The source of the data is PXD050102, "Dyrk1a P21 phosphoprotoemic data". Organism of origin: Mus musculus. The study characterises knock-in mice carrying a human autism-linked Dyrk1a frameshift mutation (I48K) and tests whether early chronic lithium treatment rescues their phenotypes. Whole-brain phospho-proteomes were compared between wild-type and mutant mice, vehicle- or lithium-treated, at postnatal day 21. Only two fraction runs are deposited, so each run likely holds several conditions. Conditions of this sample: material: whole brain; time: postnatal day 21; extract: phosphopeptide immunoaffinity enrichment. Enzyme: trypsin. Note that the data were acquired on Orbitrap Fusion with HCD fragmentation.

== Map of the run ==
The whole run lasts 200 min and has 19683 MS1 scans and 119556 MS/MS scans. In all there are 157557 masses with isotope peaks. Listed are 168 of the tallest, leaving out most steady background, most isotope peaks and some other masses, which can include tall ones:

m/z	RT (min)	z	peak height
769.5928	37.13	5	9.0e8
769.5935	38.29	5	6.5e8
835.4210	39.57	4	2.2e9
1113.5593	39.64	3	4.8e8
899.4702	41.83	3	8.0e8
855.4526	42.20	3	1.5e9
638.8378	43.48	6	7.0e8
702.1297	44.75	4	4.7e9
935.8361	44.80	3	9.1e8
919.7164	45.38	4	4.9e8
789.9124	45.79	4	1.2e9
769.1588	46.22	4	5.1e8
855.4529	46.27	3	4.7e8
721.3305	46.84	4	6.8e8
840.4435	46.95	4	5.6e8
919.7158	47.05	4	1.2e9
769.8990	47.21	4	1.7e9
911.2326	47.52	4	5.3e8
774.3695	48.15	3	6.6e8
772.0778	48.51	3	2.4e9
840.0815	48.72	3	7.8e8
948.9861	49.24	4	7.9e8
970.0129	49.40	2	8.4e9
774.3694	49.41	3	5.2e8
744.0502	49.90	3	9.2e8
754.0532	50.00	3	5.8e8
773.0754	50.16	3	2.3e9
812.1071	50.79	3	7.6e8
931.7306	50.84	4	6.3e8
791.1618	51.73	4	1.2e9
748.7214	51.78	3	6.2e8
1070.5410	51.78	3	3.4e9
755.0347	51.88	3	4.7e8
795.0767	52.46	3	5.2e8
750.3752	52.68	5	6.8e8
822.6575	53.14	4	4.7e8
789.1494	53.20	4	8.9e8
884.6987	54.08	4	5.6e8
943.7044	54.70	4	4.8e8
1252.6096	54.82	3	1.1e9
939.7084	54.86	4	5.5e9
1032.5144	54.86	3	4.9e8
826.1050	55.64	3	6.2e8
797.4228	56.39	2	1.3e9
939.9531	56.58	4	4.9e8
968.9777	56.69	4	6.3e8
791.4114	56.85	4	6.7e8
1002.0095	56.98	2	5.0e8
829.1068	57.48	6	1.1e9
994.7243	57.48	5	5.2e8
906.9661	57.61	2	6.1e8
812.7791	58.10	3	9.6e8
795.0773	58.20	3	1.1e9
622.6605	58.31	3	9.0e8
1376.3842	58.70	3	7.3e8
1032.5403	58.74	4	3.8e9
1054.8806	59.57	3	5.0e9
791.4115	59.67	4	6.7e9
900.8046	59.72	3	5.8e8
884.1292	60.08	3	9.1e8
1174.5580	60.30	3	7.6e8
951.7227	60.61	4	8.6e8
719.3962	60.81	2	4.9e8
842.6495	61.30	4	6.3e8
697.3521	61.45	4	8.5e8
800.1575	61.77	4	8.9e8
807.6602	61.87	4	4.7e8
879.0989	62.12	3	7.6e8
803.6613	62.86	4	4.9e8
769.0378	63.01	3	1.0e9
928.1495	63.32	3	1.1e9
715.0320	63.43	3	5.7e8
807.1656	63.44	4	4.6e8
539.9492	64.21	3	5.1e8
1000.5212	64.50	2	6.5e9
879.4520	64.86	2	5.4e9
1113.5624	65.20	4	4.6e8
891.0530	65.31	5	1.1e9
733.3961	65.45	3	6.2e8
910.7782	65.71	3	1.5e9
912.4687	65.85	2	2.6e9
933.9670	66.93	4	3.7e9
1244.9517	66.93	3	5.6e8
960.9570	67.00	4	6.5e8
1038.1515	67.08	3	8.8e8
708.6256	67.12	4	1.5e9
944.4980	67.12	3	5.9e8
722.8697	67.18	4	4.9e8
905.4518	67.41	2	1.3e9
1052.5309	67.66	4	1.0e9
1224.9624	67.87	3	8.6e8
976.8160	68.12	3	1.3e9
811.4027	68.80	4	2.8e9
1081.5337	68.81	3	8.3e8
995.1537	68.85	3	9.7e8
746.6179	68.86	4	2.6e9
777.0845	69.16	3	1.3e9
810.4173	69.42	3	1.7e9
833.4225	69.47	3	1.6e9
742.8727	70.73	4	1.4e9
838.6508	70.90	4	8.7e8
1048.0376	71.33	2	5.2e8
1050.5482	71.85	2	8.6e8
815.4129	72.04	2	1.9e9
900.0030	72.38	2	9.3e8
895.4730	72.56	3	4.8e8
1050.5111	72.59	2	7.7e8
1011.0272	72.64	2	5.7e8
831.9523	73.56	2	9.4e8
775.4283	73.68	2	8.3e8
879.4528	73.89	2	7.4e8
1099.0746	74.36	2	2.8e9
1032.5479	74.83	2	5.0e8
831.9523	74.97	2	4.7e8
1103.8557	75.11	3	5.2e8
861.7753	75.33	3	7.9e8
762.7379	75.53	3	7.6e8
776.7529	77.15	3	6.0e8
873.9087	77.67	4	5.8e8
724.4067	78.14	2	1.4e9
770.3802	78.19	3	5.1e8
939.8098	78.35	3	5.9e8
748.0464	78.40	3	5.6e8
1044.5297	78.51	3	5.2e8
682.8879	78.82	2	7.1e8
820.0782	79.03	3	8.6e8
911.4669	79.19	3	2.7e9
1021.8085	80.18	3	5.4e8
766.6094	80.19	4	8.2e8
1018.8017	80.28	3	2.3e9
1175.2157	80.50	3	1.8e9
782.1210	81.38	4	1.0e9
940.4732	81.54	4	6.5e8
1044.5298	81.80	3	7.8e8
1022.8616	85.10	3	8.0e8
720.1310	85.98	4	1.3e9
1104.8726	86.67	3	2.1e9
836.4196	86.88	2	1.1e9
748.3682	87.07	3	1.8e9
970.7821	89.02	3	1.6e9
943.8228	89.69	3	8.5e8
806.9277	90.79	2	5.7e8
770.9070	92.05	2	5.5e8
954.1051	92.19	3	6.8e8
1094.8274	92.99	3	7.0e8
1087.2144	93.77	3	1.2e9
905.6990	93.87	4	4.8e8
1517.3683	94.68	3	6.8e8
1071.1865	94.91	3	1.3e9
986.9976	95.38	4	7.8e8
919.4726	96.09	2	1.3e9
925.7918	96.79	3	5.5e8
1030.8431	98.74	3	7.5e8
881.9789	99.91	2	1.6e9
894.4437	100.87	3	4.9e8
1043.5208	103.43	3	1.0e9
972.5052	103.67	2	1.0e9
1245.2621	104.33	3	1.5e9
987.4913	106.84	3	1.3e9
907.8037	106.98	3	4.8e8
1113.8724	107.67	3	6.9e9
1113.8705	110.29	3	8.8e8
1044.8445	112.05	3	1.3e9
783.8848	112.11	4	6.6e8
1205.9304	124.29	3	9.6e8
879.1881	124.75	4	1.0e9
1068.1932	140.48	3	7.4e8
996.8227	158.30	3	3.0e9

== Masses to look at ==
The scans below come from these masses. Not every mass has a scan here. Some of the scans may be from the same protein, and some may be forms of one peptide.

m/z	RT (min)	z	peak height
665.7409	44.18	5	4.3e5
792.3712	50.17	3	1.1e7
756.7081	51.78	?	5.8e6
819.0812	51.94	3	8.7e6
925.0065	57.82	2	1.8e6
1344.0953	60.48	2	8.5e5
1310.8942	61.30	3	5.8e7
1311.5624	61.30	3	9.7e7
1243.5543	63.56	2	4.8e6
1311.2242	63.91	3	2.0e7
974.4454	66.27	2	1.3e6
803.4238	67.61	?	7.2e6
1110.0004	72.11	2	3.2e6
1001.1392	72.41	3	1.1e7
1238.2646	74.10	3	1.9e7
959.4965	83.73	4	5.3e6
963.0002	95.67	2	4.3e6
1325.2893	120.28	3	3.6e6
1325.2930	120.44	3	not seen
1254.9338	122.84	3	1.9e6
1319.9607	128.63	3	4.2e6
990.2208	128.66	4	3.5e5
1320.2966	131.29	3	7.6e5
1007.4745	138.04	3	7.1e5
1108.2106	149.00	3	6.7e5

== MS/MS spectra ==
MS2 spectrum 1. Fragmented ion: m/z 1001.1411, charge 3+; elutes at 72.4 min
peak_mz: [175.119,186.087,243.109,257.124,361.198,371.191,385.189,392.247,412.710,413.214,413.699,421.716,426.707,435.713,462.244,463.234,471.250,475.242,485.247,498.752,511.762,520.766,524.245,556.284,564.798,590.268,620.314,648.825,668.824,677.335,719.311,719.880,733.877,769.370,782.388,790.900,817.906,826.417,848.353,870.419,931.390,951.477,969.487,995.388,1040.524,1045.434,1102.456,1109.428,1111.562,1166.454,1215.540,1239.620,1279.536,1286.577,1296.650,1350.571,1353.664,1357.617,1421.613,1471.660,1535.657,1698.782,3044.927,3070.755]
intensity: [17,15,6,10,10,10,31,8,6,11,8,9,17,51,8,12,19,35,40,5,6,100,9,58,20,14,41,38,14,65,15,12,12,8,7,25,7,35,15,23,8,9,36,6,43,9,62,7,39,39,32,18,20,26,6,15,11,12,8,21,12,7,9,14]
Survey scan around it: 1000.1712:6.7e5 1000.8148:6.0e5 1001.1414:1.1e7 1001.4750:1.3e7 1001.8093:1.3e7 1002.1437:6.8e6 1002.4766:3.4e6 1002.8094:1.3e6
Peak identities: none made
Rank 1: unknown

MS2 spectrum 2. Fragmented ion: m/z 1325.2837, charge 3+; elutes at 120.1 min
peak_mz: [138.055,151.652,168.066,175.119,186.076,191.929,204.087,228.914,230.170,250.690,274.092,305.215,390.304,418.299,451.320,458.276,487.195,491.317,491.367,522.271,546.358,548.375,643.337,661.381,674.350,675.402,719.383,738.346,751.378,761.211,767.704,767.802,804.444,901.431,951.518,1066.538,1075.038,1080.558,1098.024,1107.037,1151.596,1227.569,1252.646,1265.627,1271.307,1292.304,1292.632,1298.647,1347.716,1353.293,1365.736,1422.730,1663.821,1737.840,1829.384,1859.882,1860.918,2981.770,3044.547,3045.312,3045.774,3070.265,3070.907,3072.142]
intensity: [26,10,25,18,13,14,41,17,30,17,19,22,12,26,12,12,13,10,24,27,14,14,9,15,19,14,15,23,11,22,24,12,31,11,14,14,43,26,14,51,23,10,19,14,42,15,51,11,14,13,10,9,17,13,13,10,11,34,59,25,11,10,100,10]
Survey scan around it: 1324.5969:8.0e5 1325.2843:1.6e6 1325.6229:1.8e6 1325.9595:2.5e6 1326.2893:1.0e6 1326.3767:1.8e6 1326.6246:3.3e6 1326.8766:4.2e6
Peak identities: {"y1 +R": 175.119, "y4 +M[Oxidation]SL": 522.271, "y6 +TD": 738.346, "y8^2 +K[TMTpro]D": 643.337, "y10^2 +TD": 751.378, "y13^2 +AND": 901.431, "y17^2": 1107.037, "b1 +[TMTpro]-L": 418.299, "b2 +Q": 546.358, "b3 +E": 675.402, "b4 +E": 804.444, "b5 +F": 951.518, "b6 +E": 1080.558, "b7 +A": 1151.596, "b8 +T": 1252.646, "b9 +L": 1365.736, "b10 +G": 1422.730, "y4-CH4SO": 458.276, "y6-CH4SO": 674.350, "y10-CH4SO^2": 719.383, "y17-CH4SO^2": 1075.038, "y17-H2O^2": 1098.024, "y20-H3PO4^2": 1227.569, "b9-H2O": 1347.716, "b13-H3PO4": 1663.821, "a1": 390.304, "p-H3PO4^3": 1292.632, "tag ion": 305.215}
Rank 1: [TMTpro]-LQEEFEATLGGS[Phospho]DPNSIANDTDK[TMTpro]DTDM[Oxidation]SLR (95%)
From: Mitoguardin 1 (Miga1, Q4QQM5)

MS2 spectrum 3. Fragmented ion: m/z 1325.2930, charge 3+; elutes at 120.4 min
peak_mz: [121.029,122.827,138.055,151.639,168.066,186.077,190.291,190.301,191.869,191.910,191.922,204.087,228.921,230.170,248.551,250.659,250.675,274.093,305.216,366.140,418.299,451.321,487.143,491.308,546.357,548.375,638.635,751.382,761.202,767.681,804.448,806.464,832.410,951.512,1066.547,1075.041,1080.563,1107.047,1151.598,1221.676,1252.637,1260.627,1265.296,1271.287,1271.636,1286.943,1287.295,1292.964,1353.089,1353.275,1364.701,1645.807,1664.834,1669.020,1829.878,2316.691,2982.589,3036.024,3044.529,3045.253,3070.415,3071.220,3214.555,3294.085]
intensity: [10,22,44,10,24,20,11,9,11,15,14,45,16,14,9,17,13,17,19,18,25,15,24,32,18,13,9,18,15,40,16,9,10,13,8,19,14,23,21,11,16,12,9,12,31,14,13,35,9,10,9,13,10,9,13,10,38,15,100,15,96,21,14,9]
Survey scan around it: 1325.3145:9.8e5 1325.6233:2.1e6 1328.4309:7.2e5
Same precursor as scan 2 and at about the same time. Shared peaks include that scan's b2, b4, b5, b6, b7, b8, y10^2 and y17^2.
Peak identities: {"y10^2": 751.382, "y17^2": 1107.047, "b1 +[TMTpro]-L": 418.299, "b2 +Q": 546.357, "b4 +EE": 804.448, "b5 +F": 951.512, "b6 +E": 1080.563, "b7 +A": 1151.598, "b8 +T": 1252.637, "y8-CH4SO": 1221.676, "y17-CH4SO^2": 1075.041, "y22-NH3^2": 1353.089, "tag ion": 305.216}
Rank 1: [TMTpro]-LQEEFEATLGGS[Phospho]DPNSIANDTDK[TMTpro]DTDM[Oxidation]SLR (85%); or another sequence or form (15%)
From: Mitoguardin 1 (Miga1, Q4QQM5)

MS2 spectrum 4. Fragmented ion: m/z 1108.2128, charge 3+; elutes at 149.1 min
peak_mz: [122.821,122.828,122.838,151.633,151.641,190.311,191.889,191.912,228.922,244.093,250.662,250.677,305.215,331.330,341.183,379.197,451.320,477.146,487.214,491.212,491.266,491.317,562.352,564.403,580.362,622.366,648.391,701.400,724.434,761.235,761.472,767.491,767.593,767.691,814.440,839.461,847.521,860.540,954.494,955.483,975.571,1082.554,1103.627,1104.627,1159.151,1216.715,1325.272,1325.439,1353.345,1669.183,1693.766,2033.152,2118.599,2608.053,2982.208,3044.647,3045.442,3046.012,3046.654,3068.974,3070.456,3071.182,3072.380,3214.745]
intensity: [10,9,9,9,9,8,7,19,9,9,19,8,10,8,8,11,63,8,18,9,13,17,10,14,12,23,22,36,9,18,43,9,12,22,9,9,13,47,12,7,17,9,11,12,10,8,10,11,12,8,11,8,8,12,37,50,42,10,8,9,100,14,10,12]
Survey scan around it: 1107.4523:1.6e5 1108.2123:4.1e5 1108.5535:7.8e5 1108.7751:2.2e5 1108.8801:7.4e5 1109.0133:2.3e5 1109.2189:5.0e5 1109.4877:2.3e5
Peak identities: {"y1 +K[TMTpro]": 451.320, "y2 +I": 564.403, "y3 +C[Carbamidomethyl]": 724.434, "y4 +D": 839.461, "y5 +D": 954.494, "y6 +Q": 1082.554, "b3 +[TMTpro]-ITE": 648.391, "b4 +I": 761.472, "b5 +V": 860.540, "b6 +N[Deamidated]": 975.571, "b7 +Q": 1103.627, "b8 +L": 1216.715, "tag ion": 305.215, "b7 13C": 1104.627}
Rank 1: [TMTpro]-ITEIVN[Deamidated]QLNALS[Phospho]SLDEDQDDC[Carbamidomethyl]IK[TMTpro] (90%)
From: EH domain-binding protein 1 (Ehbp1, Q69ZW3)

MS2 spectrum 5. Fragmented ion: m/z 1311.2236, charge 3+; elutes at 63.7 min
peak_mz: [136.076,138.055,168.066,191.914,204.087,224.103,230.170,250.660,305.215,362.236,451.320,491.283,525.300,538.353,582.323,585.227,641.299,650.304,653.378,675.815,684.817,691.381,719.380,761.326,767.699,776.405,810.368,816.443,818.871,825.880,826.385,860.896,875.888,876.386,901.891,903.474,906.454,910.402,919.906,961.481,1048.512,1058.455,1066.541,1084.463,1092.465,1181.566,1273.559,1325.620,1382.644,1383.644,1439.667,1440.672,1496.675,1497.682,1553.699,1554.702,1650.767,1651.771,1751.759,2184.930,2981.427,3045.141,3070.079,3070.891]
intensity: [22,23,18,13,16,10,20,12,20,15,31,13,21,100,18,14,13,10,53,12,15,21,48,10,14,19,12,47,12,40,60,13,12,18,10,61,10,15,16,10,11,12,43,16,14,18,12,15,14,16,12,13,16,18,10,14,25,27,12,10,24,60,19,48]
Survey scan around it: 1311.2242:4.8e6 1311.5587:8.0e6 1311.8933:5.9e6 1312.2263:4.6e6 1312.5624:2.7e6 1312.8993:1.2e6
Peak identities: {"y1 +K[TMTpro]": 451.320, "y2 +S": 538.353, "y3 +D": 653.378, "y4 +Y": 816.443, "y5 +S": 903.474, "y6 +Y": 1066.541, "y7 +D": 1181.566, "y9 +GS": 1325.620, "y10 +G": 1382.644, "y11 +G": 1439.667, "y12 +G": 1496.675, "y13 +G": 1553.699, "y14 +P": 1650.767, "y14^2": 825.880, "b1 +[TMTpro]-G": 362.236, "b2 +Y": 525.300, "b3 +G": 582.323, "b4 +H": 719.380, "b5 +G": 776.405, "b7 +QG": 961.481, "b8 +S": 1048.512, "b10-NH3^2": 641.299, "b11-NH3^2": 684.817, "b15-H3PO4^2": 910.402, "b18-H3PO4^2": 1092.465, "a4": 691.381, "imm. Y": 136.076, "tag ion": 305.215, "y14^2 13C": 826.385, "y10 13C": 1383.644, "y11 13C": 1440.672, "y12 13C": 1497.682, "y13 13C": 1554.702, "y14 13C": 1651.771}
Rank 1: [TMTpro]-GYGHGQGSYSSYS[Phospho]N[Deamidated]SYNSPGGGGGSDYSYDSK[TMTpro] (65%); or [TMTpro]-GYGHGQGSYSSYSNSYNS[Phospho]PGGGGGSDYSYDSK[TMTpro] selected as M+1 (10%); or [TMTpro]-GYGHGQGSYSSYS[Phospho]NSYN[Deamidated]SPGGGGGSDYSYDSK[TMTpro] (5%); or another sequence or form (20%)
From: Interleukin enhancer-binding factor 3 (Ilf3, Q9Z1X4), if the peptide is right

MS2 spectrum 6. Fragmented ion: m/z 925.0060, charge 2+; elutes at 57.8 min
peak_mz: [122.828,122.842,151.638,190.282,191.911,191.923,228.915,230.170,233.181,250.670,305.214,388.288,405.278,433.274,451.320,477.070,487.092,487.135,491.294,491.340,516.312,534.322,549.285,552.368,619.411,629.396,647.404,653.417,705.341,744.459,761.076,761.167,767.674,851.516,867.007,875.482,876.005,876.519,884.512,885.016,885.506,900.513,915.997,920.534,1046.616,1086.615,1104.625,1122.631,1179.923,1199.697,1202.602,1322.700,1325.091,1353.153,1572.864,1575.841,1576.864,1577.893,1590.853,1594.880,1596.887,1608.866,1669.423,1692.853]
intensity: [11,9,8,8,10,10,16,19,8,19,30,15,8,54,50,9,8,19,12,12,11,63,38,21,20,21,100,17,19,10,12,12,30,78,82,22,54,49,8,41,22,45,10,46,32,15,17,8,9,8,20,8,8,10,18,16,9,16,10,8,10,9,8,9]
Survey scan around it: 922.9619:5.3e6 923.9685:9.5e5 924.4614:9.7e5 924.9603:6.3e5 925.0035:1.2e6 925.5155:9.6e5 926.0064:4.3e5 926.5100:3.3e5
Peak identities: {"y1 +K[TMTpro]": 451.320, "y2 +T": 552.368, "y3 +T": 653.417, "y5 +PT": 851.516, "y8 +PSS[Phospho]": 1202.602, "b1 +[TMTpro]-Q": 433.274, "b2 +T": 534.322, "b3 +L": 647.404, "b4 +P": 744.459, "y6-H3PO4": 920.534, "y8-H3PO4": 1104.625, "b2-H2O": 516.312, "b3-H2O": 629.396, "b6-H3PO4": 900.513, "a1": 405.278, "a3": 619.411, "p-H2O^2": 915.997, "tag ion": 305.214}
Rank 1: [TMTpro]-QTLPSS[Phospho]PTTTK[TMTpro] (90%); or [TMTpro]-QTLPS[Phospho]SPTTTK[TMTpro] (10%)
From: RNA-binding protein Nova-1 (Nova1, Q9JKN6)

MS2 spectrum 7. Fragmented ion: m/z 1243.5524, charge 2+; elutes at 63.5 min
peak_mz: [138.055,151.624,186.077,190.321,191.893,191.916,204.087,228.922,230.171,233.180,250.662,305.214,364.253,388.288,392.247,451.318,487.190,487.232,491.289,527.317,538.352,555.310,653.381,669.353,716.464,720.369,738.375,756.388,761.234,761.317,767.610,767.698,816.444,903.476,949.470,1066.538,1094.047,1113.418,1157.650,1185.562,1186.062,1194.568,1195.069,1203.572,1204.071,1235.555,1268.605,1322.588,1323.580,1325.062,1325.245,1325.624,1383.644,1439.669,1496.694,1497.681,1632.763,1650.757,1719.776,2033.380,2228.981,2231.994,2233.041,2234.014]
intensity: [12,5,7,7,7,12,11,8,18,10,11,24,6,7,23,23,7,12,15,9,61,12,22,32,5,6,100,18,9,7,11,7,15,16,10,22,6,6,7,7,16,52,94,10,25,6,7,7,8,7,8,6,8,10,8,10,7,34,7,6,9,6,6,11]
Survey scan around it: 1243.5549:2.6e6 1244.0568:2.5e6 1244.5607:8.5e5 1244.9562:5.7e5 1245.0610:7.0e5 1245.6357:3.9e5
Peak identities: {"y1 +K[TMTpro]": 451.318, "y2 +S": 538.352, "y3 +D": 653.381, "y4 +Y": 816.444, "y5 +S": 903.476, "y6 +Y": 1066.538, "y8 +SD": 1268.605, "y9 +G": 1325.624, "y11 +GG": 1439.669, "y12 +G": 1496.694, "y14 +PG": 1650.757, "b1 +[TMTpro]-S": 392.247, "b2 +Y": 555.310, "b3 +N": 669.353, "y14-H2O": 1632.763, "y15-H3PO4": 1719.776, "b4-H3PO4": 738.375, "b7-H3PO4": 949.470, "b12-H3PO4": 1322.588, "a1": 364.253, "a2": 527.317, "p-H3PO4^2": 1194.568, "tag ion": 305.214, "p-H3PO4^2 13C": 1195.069, "b12-H3PO4 13C": 1323.580}
Rank 1: [TMTpro]-SYNS[Phospho]PGGGGGSDYSYDSK[TMTpro] (99%)
From: Interleukin enhancer-binding factor 3 (Ilf3, Q9Z1X4)

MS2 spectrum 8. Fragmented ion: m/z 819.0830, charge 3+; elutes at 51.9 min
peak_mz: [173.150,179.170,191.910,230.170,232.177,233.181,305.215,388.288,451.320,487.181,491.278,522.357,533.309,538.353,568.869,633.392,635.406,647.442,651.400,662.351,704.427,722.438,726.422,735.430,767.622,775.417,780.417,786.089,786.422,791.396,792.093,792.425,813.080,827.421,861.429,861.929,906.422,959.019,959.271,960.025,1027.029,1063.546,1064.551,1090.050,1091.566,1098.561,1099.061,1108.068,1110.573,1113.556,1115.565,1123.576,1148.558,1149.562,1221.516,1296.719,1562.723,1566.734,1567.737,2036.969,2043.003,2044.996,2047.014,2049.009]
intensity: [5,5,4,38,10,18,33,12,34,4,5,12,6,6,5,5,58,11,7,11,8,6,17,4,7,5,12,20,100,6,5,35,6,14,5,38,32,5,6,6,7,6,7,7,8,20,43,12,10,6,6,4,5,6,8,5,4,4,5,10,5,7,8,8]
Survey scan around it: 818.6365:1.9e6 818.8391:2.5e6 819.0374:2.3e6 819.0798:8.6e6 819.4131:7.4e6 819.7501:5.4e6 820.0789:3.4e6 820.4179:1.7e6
Peak identities: {"y1 +K[TMTpro]": 451.320, "y2 +S": 538.353, "y3 +P": 635.406, "y8^2": 775.417, "b2 +[TMTpro]-PM": 533.309, "b3 +E": 662.351, "b4 +E": 791.396, "b5 +D": 906.422, "b9^2": 827.421, "y4-H3PO4": 704.427, "y5-H3PO4^2": 568.869, "y6-H3PO4^2": 633.392, "y8-H3PO4^2": 726.422, "b10-H3PO4^2": 861.929, "p-H3PO4^3": 786.422, "p-H2O^3": 813.080, "tag ion": 305.215}
Rank 1: [TMTpro]-PMEEDGEEK[TMTpro]S[Phospho]PSK[TMTpro] (99%)
From: Interleukin enhancer-binding factor 3 (Ilf3, Q9Z1X4)

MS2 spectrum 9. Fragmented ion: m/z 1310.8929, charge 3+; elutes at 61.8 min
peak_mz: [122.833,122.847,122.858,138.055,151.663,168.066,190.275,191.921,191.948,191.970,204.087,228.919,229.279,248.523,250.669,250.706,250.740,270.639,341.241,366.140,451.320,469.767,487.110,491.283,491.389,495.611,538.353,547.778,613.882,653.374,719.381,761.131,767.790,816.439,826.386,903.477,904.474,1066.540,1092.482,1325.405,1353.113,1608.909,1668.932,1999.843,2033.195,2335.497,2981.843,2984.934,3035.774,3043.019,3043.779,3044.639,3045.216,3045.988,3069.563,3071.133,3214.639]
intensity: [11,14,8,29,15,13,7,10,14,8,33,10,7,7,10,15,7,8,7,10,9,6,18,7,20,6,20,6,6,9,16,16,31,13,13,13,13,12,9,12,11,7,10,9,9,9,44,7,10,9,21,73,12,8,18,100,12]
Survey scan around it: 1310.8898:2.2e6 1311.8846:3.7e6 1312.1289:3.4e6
Peak identities: {"y1 +K[TMTpro]": 451.320, "y2 +S": 538.353, "y3 +D": 653.374, "y4 +Y": 816.439, "y5 +S": 903.477, "y6 +Y": 1066.540, "b4": 719.381, "y5 13C": 904.474}
Rank 1: [TMTpro]-GYGHGQGSYSSYSNSYNS[Phospho]PGGGGGSDYSYDSK[TMTpro] (30%); or [TMTpro]-GYGHGQGS[Phospho]YSSYSNSYNSPGGGGGSDYSYDSK[TMTpro] (10%); or [TMTpro]-GYGHGQGSYS[Phospho]SYSNSYNSPGGGGGSDYSYDSK[TMTpro] (5%); or [TMTpro]-GYGHGQGSYSSYSNSYNSPGGGGGS[Phospho]DYSYDSK[TMTpro] (5%); or another sequence or form (50%)
From: Interleukin enhancer-binding factor 3 (Ilf3, Q9Z1X4), if the peptide is right

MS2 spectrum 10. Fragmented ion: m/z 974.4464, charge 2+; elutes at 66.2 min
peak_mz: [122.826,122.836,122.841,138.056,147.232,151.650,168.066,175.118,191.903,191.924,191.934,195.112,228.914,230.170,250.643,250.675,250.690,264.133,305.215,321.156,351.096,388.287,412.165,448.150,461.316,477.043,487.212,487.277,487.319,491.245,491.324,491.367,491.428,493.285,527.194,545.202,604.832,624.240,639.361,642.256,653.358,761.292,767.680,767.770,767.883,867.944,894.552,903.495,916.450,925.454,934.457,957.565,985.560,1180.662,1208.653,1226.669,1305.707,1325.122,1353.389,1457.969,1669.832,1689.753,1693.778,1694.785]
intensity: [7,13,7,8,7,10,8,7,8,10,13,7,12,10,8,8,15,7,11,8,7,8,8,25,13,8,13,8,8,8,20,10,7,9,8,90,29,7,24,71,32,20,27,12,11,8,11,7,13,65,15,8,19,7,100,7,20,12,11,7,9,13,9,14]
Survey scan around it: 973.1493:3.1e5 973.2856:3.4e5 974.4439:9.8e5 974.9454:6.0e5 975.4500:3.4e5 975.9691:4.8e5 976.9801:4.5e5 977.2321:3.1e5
Peak identities: {"y3 +C[Carbamidomethyl]GD": 351.096, "y4 +P": 448.150, "y5 +P": 545.202, "y6 +P": 642.256, "b1 +[TMTpro]-R": 461.316, "b6": 985.560, "y5-H2O": 527.194, "y6-H2O": 624.240, "b9-H3PO4": 1208.653, "b9-H3PO4^2": 604.832, "b10-H3PO4": 1305.707, "b10-H3PO4^2": 653.358, "a6": 957.565, "p-H3PO4^2": 925.454, "internal PP": 195.112, "internal PGPC[Carbamidomethyl]": 412.165, "tag ion": 305.215}
Rank 1: [TMTpro]-RLPGPC[Carbamidomethyl]PGS[Phospho]PPPC[Carbamidomethyl]GD (90%)
From: Calcium binding protein 1 (Cabp1, D3Z1M4)

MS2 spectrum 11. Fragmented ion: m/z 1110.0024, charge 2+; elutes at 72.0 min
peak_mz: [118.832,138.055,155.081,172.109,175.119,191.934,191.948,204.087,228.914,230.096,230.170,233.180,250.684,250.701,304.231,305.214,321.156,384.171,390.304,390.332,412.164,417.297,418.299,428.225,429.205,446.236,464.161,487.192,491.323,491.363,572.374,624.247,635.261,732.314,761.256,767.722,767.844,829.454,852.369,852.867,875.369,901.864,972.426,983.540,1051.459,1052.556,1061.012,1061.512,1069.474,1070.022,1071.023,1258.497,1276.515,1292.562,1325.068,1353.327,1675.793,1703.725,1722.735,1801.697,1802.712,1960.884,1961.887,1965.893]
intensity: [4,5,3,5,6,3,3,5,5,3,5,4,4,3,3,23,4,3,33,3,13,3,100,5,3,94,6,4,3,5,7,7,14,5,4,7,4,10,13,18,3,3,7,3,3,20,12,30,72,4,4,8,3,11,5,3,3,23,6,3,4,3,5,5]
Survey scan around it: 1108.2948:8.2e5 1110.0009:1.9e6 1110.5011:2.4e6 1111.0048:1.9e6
Peak identities: {"y1 +R": 175.119, "y4 +PSS": 446.236, "y8": 875.369, "y9 +P": 972.426, "y10 +P": 1069.474, "y17": 1801.697, "b1 +[TMTpro]-L": 418.299, "b3 +PG": 572.374, "b5 +PC[Carbamidomethyl]": 829.454, "b7 +PG": 983.540, "y4-H2O": 428.225, "y4-NH3": 429.205, "y10-H2O": 1051.459, "y13-H3PO4": 1292.562, "y17-H3PO4": 1703.725, "y17-H3PO4^2": 852.369, "b8-H3PO4": 1052.556, "b14-H3PO4": 1675.793, "a1": 390.304, "p-H3PO4^2": 1061.012, "internal PG": 155.081, "internal PGPC[Carbamidomethyl]": 412.164, "internal PPPC[Carbamidomethyl]GD": 624.247, "tag ion": 305.214, "y17-H3PO4^2 13C": 852.867, "p-H3PO4^2 13C": 1061.512, "y17 13C": 1802.712}
Rank 1: [TMTpro]-LPGPC[Carbamidomethyl]PGS[Phospho]PPPC[Carbamidomethyl]GDPSSR (99%)
From: Calcium binding protein 1 (Cabp1, D3Z1M4)

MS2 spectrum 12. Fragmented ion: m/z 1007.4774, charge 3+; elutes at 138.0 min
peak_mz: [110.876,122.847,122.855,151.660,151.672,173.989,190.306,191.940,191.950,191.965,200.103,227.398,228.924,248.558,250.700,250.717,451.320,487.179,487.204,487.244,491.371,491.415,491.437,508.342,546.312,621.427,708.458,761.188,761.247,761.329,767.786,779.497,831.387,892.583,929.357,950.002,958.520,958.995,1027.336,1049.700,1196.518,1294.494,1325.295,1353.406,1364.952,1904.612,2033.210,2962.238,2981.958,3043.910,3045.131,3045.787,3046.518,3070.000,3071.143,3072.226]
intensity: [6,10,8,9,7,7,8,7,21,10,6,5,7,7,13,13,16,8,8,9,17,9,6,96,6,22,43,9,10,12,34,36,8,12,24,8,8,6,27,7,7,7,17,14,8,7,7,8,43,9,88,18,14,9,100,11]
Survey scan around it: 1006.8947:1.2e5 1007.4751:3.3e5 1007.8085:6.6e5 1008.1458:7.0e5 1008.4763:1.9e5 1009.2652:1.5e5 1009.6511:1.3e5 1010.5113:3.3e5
Peak identities: {"y1 +K[TMTpro]": 451.320, "y2 +G": 508.342, "y3 +L": 621.427, "y4 +S": 708.458, "y5 +A": 779.497, "y6 +L": 892.583, "b6": 1027.336, "b9 +PGL": 1294.494, "b6-H3PO4": 929.357, "b9-H3PO4": 1196.518}
Rank 1: [TMTpro]-TS[Phospho]GS[Phospho]DDPGLSSSTDSAQALASLGK[TMTpro] (50%); or [TMTpro]-T[Phospho]SGS[Phospho]DDPGLSSSTDSAQALASLGK[TMTpro] (20%); or [TMTpro]-T[Phospho]S[Phospho]GSDDPGLSSSTDSAQALASLGK[TMTpro] (20%)
From: EH domain-binding protein 1 (Ehbp1, Q69ZW3)

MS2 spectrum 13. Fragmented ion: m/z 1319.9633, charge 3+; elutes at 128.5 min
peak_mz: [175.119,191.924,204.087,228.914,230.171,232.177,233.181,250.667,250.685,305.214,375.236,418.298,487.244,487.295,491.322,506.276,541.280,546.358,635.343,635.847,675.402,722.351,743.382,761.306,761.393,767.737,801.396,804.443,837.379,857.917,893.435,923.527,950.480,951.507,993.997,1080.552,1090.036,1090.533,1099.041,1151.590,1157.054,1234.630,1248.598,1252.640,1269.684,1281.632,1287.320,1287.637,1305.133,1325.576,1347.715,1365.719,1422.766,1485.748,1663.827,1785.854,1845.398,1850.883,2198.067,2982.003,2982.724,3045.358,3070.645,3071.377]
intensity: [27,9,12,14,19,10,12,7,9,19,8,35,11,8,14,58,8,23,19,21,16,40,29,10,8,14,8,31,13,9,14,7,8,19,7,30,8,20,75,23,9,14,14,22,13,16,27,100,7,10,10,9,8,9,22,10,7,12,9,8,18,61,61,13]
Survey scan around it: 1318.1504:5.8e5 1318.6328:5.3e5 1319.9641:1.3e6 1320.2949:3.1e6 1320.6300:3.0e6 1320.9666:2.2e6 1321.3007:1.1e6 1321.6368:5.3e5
Against scan 2, the neutral mass is about 15.96 Da lighter. Recurring here: that scan's b3, b4, b5, b6, b7, b8, b9 and y1. Moved by the same mass, divided by the ion's charge: that scan's y8^2 to 635.343, y10^2 to 743.382, y13^2 to 893.435, y17^2 to 1099.041.
Peak identities: {"y1 +R": 175.119, "y3 +SL": 375.236, "y4 +M": 506.276, "y6 +TD": 722.351, "y7 +D": 837.379, "y8 +K[TMTpro]": 1269.684, "y8^2": 635.343, "y10 +TD": 1485.748, "y10^2": 743.382, "y12^2 +ND": 857.917, "y13 +A": 1785.854, "y13^2": 893.435, "y17^2": 1099.041, "b1 +[TMTpro]-L": 418.298, "b2 +Q": 546.358, "b3 +E": 675.402, "b4 +E": 804.443, "b5 +F": 951.507, "b6 +E": 1080.552, "b7 +A": 1151.590, "b8 +T": 1252.640, "b9 +L": 1365.719, "y17-H2O^2": 1090.036, "y17-NH3^2": 1090.533, "b8-H2O": 1234.630, "b9-H2O": 1347.715, "b13-H3PO4": 1663.827, "tag ion": 305.214, "y8^2 13C": 635.847}
Rank 1: [TMTpro]-LQEEFEATLGGS[Phospho]DPNSIANDTDK[TMTpro]DTDMSLR (90%); or [TMTpro]-LQEEFEATLGGSDPNS[Phospho]IANDTDK[TMTpro]DTDMSLR (5%)
From: Mitoguardin 1 (Miga1, Q4QQM5)

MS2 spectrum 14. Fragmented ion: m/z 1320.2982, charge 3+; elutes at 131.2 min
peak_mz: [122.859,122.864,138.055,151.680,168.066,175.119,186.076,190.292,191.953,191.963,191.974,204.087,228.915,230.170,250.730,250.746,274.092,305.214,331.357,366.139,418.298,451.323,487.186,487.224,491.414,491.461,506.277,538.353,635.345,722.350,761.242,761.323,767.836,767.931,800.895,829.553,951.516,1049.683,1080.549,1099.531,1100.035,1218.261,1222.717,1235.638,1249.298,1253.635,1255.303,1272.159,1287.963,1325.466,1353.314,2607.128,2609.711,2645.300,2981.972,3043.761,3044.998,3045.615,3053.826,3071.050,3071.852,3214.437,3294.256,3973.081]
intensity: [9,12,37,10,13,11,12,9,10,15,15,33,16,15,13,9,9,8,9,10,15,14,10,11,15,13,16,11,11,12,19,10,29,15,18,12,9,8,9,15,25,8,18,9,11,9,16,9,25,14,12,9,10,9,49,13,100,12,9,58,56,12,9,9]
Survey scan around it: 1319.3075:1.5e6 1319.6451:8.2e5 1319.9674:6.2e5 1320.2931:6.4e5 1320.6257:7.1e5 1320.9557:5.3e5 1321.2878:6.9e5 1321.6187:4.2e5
Compared with scan 13, this peptide measures about 1.00 Da heavier. Shared peaks include that scan's b1, b5, b6, y1, y4, y6 and y8^2. Moved by the same mass, divided by the ion's charge: that scan's y17^2 to 1099.531.
Peak identities: {"y1 +R": 175.119, "y4 +MSL": 506.277, "y6 +TD": 722.350, "y8^2 +K[TMTpro]D": 635.345, "y11^2 +DTD": 800.895, "y17^2": 1099.531, "b1 +[TMTpro]-L": 418.298, "b5": 951.516, "b6 +E": 1080.549, "tag ion": 305.214, "y17^2 13C": 1100.035}
Rank 1: [TMTpro]-LQEEFEAT[Phospho]LGGSDPNSIAN[Deamidated]DTDK[TMTpro]DTDMSLR (55%); or [TMTpro]-LQEEFEAT[Phospho]LGGSDPN[Deamidated]SIANDTDK[TMTpro]DTDMSLR (25%); or [TMTpro]-LQEEFEAT[Phospho]LGGSDPNSIANDTDK[TMTpro]DTDMSLR selected as M+1 (5%); or another sequence or form (15%)
From: Mitoguardin 1 (Miga1, Q4QQM5)

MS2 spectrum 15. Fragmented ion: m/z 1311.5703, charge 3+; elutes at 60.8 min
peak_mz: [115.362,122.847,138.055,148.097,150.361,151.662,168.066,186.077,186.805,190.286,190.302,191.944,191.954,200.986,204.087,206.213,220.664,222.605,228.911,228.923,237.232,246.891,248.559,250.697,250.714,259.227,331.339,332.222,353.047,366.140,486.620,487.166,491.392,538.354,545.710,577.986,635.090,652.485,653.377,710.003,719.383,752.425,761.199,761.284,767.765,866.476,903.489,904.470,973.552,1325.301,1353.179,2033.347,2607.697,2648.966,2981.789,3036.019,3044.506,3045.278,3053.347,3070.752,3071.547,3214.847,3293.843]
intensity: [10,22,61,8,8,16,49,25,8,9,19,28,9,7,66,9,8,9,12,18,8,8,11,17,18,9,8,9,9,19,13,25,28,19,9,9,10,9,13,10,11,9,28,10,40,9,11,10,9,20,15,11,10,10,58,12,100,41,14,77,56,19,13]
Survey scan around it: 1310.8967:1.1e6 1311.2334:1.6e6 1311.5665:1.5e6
Peak identities: {"y2 +SK[TMTpro]": 538.354, "y3 +D": 653.377, "y5 +SY": 903.489, "b4": 719.383, "b6 +GQ": 904.470}
Rank 1: [TMTpro]-GYGHGQGSYSSYSNSYNS[Phospho]PGGGGGSDYSYDSK[TMTpro] selected as M+2 (15%); or [TMTpro]-GYGHGQGS[Phospho]YSSYSNSYNSPGGGGGSDYSYDSK[TMTpro] selected as M+2 (5%); or [TMTpro]-GYGHGQGSY[Phospho]SSYSNSYNSPGGGGGSDYSYDSK[TMTpro] selected as M+2 (5%); or another sequence or form (75%)
From: Interleukin enhancer-binding factor 3 (Ilf3, Q9Z1X4), if the peptide is right

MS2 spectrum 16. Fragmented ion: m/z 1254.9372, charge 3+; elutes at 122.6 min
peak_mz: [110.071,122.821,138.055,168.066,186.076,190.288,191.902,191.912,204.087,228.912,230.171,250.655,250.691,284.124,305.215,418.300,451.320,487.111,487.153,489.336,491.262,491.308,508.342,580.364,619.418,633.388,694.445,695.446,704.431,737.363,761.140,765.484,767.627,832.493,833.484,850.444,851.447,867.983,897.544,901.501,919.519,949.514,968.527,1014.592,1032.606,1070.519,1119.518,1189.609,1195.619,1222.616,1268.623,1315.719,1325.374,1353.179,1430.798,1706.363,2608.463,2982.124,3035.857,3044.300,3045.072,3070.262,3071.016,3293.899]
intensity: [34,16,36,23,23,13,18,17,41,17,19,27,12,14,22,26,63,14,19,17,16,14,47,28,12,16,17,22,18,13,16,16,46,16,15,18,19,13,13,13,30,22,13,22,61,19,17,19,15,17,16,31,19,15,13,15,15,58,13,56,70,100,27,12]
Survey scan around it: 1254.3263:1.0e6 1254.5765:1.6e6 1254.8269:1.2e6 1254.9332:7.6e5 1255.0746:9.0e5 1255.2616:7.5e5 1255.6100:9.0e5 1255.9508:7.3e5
Peak identities: {"y1 +K[TMTpro]": 451.320, "y2 +E": 580.364, "y5 +FAV": 897.544, "b1 +[TMTpro]-L": 418.300, "b2 +A": 489.336, "b4 +SG": 633.388, "b5 +A": 704.431, "b6 +Q": 832.493, "b7 +S": 919.519, "b8 +I": 1032.606, "b11 +PAD": 1315.719, "y8-NH3": 1195.619, "b7-H2O": 901.501, "b8-H2O": 1014.592, "internal PAD": 284.124, "imm. H": 110.071, "tag ion": 305.215}
Rank 1: [TMTpro]-LASGAQSIPADIPAHAEGPS[Phospho]S[Phospho]EEEGFAVEK[TMTpro] (90%)
From: Coordinator of PRMT5 and differentiation stimulator (Coprs, Q9CQ13)

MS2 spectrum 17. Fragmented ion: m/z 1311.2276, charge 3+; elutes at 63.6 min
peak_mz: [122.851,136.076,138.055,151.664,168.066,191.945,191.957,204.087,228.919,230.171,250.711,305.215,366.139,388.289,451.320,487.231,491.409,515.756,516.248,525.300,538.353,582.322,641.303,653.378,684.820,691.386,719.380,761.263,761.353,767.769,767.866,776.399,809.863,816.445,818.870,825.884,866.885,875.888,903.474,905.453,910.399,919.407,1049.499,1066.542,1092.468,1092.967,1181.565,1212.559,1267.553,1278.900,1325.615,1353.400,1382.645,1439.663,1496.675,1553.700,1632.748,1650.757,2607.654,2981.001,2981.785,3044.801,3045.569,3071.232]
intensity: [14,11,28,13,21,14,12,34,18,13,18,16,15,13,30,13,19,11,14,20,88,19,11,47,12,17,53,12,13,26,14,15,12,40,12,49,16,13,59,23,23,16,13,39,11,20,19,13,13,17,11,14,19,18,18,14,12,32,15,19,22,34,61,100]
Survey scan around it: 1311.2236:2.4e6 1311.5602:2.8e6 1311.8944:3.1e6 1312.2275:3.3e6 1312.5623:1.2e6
Compared with scan 7, this peptide measures about 1445.57 Da heavier. Shared peaks include scan 7's y3, y4, y5, y6, y9, y11, y12 and y14.
Peak identities: {"y1 +K[TMTpro]": 451.320, "y2 +S": 538.353, "y3 +D": 653.378, "y4 +Y": 816.445, "y5 +S": 903.474, "y6 +Y": 1066.542, "y7 +D": 1181.565, "y9 +GS": 1325.615, "y10 +G": 1382.645, "y11 +G": 1439.663, "y12 +G": 1496.675, "y13 +G": 1553.700, "y14 +P": 1650.757, "y14^2": 825.884, "b2 +[TMTpro]-GY": 525.300, "b3 +G": 582.322, "b4 +H": 719.380, "b5 +G": 776.399, "b6 +Q[Deamidated]": 905.453, "y6-NH3": 1049.499, "y14-H2O": 1632.748, "b8-H3PO4^2": 516.248, "b10-H3PO4^2": 641.303, "b11-H3PO4^2": 684.820, "b13-H3PO4^2": 809.863, "b14-H3PO4^2": 866.885, "b15-H3PO4^2": 910.399, "b18-H3PO4^2": 1092.468, "a4": 691.386, "imm. Y": 136.076, "tag ion": 305.215, "b18-H3PO4^2 13C": 1092.967}
Rank 1: [TMTpro]-GYGHGQ[Deamidated]GS[Phospho]YSSYSNSYNSPGGGGGSDYSYDSK[TMTpro] (90%)
From: Interleukin enhancer-binding factor 3 (Ilf3, Q9Z1X4)

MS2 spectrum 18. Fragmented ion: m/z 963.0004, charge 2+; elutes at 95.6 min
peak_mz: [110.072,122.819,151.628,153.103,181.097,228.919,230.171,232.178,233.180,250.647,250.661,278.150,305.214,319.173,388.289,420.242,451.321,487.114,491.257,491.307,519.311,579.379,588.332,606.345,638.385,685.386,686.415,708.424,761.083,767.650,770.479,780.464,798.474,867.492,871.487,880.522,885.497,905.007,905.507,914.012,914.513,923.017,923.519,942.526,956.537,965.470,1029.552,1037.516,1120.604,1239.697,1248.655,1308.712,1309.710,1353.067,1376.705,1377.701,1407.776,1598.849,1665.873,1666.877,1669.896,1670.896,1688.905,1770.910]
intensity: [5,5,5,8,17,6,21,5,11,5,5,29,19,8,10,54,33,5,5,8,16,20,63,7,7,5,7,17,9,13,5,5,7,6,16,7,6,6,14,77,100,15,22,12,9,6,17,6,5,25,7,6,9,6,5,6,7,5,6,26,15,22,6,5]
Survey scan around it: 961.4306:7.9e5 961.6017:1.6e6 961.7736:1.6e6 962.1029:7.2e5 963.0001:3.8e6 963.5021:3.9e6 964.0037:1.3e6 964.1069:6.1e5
Peak identities: {"y1 +K[TMTpro]": 451.321, "y2 +Q": 579.379, "y3 +E": 708.424, "y4 +Y": 871.487, "y5 +A": 942.526, "y6 +S": 1029.552, "y8 +PL": 1239.697, "b1 +[TMTpro]-D": 420.242, "b2 +V": 519.311, "y9-H3PO4": 1308.712, "y10-H3PO4": 1407.776, "b3-H3PO4": 588.332, "b4-H3PO4": 685.386, "b5-H3PO4": 798.474, "b6-H3PO4": 885.497, "b6-H2O": 965.470, "b7-H3PO4": 956.537, "b9-H3PO4": 1248.655, "b10-H3PO4": 1376.705, "p-H3PO4^2": 914.012, "tag ion": 305.214, "p-H3PO4^2 13C": 914.513, "y9-H3PO4 13C": 1309.710, "b10-H3PO4 13C": 1377.701}
Rank 1: [TMTpro]-DVS[Phospho]PLSAYEQK[TMTpro] (99%)
From: EH domain-binding protein 1 (Ehbp1, Q69ZW3)

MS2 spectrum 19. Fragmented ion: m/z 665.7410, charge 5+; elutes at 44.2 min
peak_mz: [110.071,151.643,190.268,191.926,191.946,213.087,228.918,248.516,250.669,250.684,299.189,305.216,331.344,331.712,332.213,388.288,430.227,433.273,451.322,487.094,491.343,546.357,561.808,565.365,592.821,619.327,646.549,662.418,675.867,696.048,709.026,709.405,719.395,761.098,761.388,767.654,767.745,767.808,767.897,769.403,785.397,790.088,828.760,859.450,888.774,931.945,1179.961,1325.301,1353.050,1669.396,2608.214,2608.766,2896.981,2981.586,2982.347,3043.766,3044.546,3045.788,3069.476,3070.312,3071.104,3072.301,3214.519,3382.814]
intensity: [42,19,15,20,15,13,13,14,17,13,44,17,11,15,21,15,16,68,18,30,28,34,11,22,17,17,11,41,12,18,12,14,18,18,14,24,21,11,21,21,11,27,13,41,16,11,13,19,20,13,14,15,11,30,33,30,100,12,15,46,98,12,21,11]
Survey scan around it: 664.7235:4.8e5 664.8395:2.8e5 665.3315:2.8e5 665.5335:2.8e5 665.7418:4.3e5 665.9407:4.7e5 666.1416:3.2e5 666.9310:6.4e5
Peak identities: {"y1 +K[TMTpro]": 451.322, "y2 +N": 565.365, "y3 +P": 662.418, "y3^2": 331.712, "y7^2": 561.808, "y11^2": 769.403, "y14^3 +ADK[TMTpro]": 719.395, "y16^3 +PD": 790.088, "b1 +[TMTpro]-Q": 433.273, "b2 +I": 546.357, "b5-H3PO4": 859.450, "imm. H": 110.071, "tag ion": 305.216}
Rank 1: [TMTpro]-QIES[Phospho]DPDADK[TMTpro]STLNHADHPNK[TMTpro] (90%)
From: EH domain-binding protein 1 (Ehbp1, Q69ZW3)

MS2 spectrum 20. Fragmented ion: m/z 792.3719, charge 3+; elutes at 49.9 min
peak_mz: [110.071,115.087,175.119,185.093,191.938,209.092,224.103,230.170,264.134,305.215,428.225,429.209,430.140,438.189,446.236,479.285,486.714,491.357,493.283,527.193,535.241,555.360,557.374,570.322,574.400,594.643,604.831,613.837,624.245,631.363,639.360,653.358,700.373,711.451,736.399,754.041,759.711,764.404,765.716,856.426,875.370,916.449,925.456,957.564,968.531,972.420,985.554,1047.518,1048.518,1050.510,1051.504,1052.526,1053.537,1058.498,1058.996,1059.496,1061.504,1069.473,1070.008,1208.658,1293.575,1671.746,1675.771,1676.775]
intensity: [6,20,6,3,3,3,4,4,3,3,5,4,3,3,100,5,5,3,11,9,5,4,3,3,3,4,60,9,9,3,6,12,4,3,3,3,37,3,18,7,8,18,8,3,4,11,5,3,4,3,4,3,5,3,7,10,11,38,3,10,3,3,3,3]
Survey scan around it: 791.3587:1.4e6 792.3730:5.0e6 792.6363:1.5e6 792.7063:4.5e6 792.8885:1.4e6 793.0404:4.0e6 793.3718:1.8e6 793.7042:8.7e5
Relative to scan 11, the neutral mass is about 156.10 Da heavier. The peaks in common include scan 11's y1, y4, y8, y9 and y10. Shifted by that mass: scan 11's b1 to 574.400 (b2 here), b5 to 985.554 (b6 here).
Peak identities: {"y1 +R": 175.119, "y4 +PSS": 446.236, "y8": 875.370, "y8^2": 438.189, "y9 +P": 972.420, "y9^2": 486.714, "y10 +P": 1069.473, "y10^2": 535.241, "b2 +[TMTpro]-RL": 574.400, "b6": 985.554, "b6^2": 493.283, "b8^2 +PG": 570.322, "y4-H2O": 428.225, "y4-NH3": 429.209, "b2-NH3": 557.374, "b4-NH3": 711.451, "b6-NH3": 968.531, "b9-H3PO4": 1208.658, "b9-H3PO4^2": 604.831, "b10-H3PO4^2": 653.358, "b15-H3PO4^2": 916.449, "a6": 957.564, "p-H3PO4^3": 759.711, "internal PS": 185.093, "internal PC[Carbamidomethyl]GD": 430.140, "internal PPC[Carbamidomethyl]GD": 527.193, "internal PPPC[Carbamidomethyl]GD": 624.245, "tag ion": 305.215}
Rank 1: [TMTpro]-RLPGPC[Carbamidomethyl]PGS[Phospho]PPPC[Carbamidomethyl]GDPSSR (90%)
From: Calcium binding protein 1 (Cabp1, D3Z1M4)

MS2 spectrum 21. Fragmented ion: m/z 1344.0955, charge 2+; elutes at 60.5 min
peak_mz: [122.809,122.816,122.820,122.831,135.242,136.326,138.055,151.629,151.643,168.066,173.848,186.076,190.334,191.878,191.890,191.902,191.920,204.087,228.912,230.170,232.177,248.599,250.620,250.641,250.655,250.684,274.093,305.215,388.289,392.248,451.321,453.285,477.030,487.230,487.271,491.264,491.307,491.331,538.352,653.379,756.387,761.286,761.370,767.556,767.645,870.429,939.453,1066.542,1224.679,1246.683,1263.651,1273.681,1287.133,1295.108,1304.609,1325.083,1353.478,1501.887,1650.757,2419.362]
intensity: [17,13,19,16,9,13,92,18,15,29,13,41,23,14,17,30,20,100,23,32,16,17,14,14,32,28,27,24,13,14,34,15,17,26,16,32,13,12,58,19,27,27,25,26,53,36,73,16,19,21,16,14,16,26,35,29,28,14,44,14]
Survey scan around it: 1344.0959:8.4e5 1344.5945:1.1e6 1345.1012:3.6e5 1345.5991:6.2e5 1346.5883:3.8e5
Against scan 7, this peptide measures about 201.09 Da heavier. The peaks in common include that scan's b1, y1, y2, y3, y6 and y14. Moved by the same mass: that scan's b2 to 756.387 (b4 here), b3 to 870.429 (b5 here).
Peak identities: {"y1 +K[TMTpro]": 451.321, "y2 +S": 538.352, "y3 +D": 653.379, "y6 +YSY": 1066.542, "y14": 1650.757, "b1 +[TMTpro]-S": 392.248, "b4 +NSY": 756.387, "b5 +N": 870.429, "b6-H3PO4": 939.453, "p-H3PO4^2": 1295.108, "tag ion": 305.215}
Rank 1: [TMTpro]-SNSYNS[Phospho]PGGGGGSDYSYDSK[TMTpro] (90%)
From: Interleukin enhancer-binding factor 3 (Ilf3, Q9Z1X4)

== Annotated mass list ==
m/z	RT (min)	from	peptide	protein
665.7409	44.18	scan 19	[TMTpro]-QIES[Phospho]DPDADK[TMTpro]STLNHADHPNK[TMTpro]	Ehbp1
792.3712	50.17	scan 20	[TMTpro]-RLPGPC[Carbamidomethyl]PGS[Phospho]PPPC[Carbamidomethyl]GDPSSR	Cabp1
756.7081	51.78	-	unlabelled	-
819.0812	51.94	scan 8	[TMTpro]-PMEEDGEEK[TMTpro]S[Phospho]PSK[TMTpro]	Ilf3
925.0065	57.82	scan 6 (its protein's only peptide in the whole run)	[TMTpro]-QTLPSS[Phospho]PTTTK[TMTpro] (site uncertain)	Nova1 (rests on one peptide)
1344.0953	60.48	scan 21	[TMTpro]-SNSYNS[Phospho]PGGGGGSDYSYDSK[TMTpro]	Ilf3
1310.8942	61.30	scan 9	[TMTpro]-GYGHGQGSYSSYSNSYNS[Phospho]PGGGGGSDYSYDSK[TMTpro] (only a guess)	Ilf3, if the peptide is right
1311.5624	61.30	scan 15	[TMTpro]-GYGHGQGSYSSYSNSYNS[Phospho]PGGGGGSDYSYDSK[TMTpro] selected as M+2 (only a guess)	Ilf3, if the peptide is right
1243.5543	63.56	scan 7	[TMTpro]-SYNS[Phospho]PGGGGGSDYSYDSK[TMTpro]	Ilf3
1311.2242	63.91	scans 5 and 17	[TMTpro]-GYGHGQ[Deamidated]GS[Phospho]YSSYSNSYNSPGGGGGSDYSYDSK[TMTpro]	Ilf3
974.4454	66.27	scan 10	[TMTpro]-RLPGPC[Carbamidomethyl]PGS[Phospho]PPPC[Carbamidomethyl]GD	Cabp1
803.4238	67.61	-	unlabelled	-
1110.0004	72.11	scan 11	[TMTpro]-LPGPC[Carbamidomethyl]PGS[Phospho]PPPC[Carbamidomethyl]GDPSSR	Cabp1
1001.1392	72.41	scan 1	unlabelled	-
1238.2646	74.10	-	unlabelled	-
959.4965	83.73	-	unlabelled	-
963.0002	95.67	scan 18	[TMTpro]-DVS[Phospho]PLSAYEQK[TMTpro]	Ehbp1
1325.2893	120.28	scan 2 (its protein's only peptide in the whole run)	[TMTpro]-LQEEFEATLGGS[Phospho]DPNSIANDTDK[TMTpro]DTDM[Oxidation]SLR	Miga1 (rests on one peptide)
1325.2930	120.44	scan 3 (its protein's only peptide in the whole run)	[TMTpro]-LQEEFEATLGGS[Phospho]DPNSIANDTDK[TMTpro]DTDM[Oxidation]SLR	Miga1 (rests on one peptide)
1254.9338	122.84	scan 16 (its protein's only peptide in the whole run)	[TMTpro]-LASGAQSIPADIPAHAEGPS[Phospho]S[Phospho]EEEGFAVEK[TMTpro]	Coprs (rests on one peptide)
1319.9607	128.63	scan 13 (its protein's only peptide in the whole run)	[TMTpro]-LQEEFEATLGGS[Phospho]DPNSIANDTDK[TMTpro]DTDMSLR (site uncertain)	Miga1 (rests on one peptide)
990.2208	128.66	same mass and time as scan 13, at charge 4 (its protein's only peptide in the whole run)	[TMTpro]-LQEEFEATLGGS[Phospho]DPNSIANDTDK[TMTpro]DTDMSLR (site uncertain)	Miga1 (rests on one peptide)
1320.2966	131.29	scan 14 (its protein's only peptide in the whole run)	[TMTpro]-LQEEFEAT[Phospho]LGGSDPNSIAN[Deamidated]DTDK[TMTpro]DTDMSLR (uncertain)	Miga1 (rests on one peptide)
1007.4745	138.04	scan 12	[TMTpro]-TS[Phospho]GS[Phospho]DDPGLSSSTDSAQALASLGK[TMTpro] (site uncertain)	Ehbp1
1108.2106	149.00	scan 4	[TMTpro]-ITEIVN[Deamidated]QLNALS[Phospho]SLDEDQDDC[Carbamidomethyl]IK[TMTpro]	Ehbp1

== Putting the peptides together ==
- Scans 4, 12, 18 and 19: 4 peptides of EH domain-binding protein 1 (Ehbp1, Q69ZW3). These scans cover residues 210-232, 673-696, 717-727 and 787-807 of its 1231 residues.
- Scans 7, 8, 17 and 21: 4 peptides of Interleukin enhancer-binding factor 3 (Ilf3, Q9Z1X4). These scans cover residues 373-385 and 777-808 of its 898 residues. Scans 5, 9 and 15 may belong here too.
- Scans 10, 11 and 20: 3 peptides of Calcium binding protein 1 (Cabp1, D3Z1M4). These scans cover residues 93-111 of its 350 residues.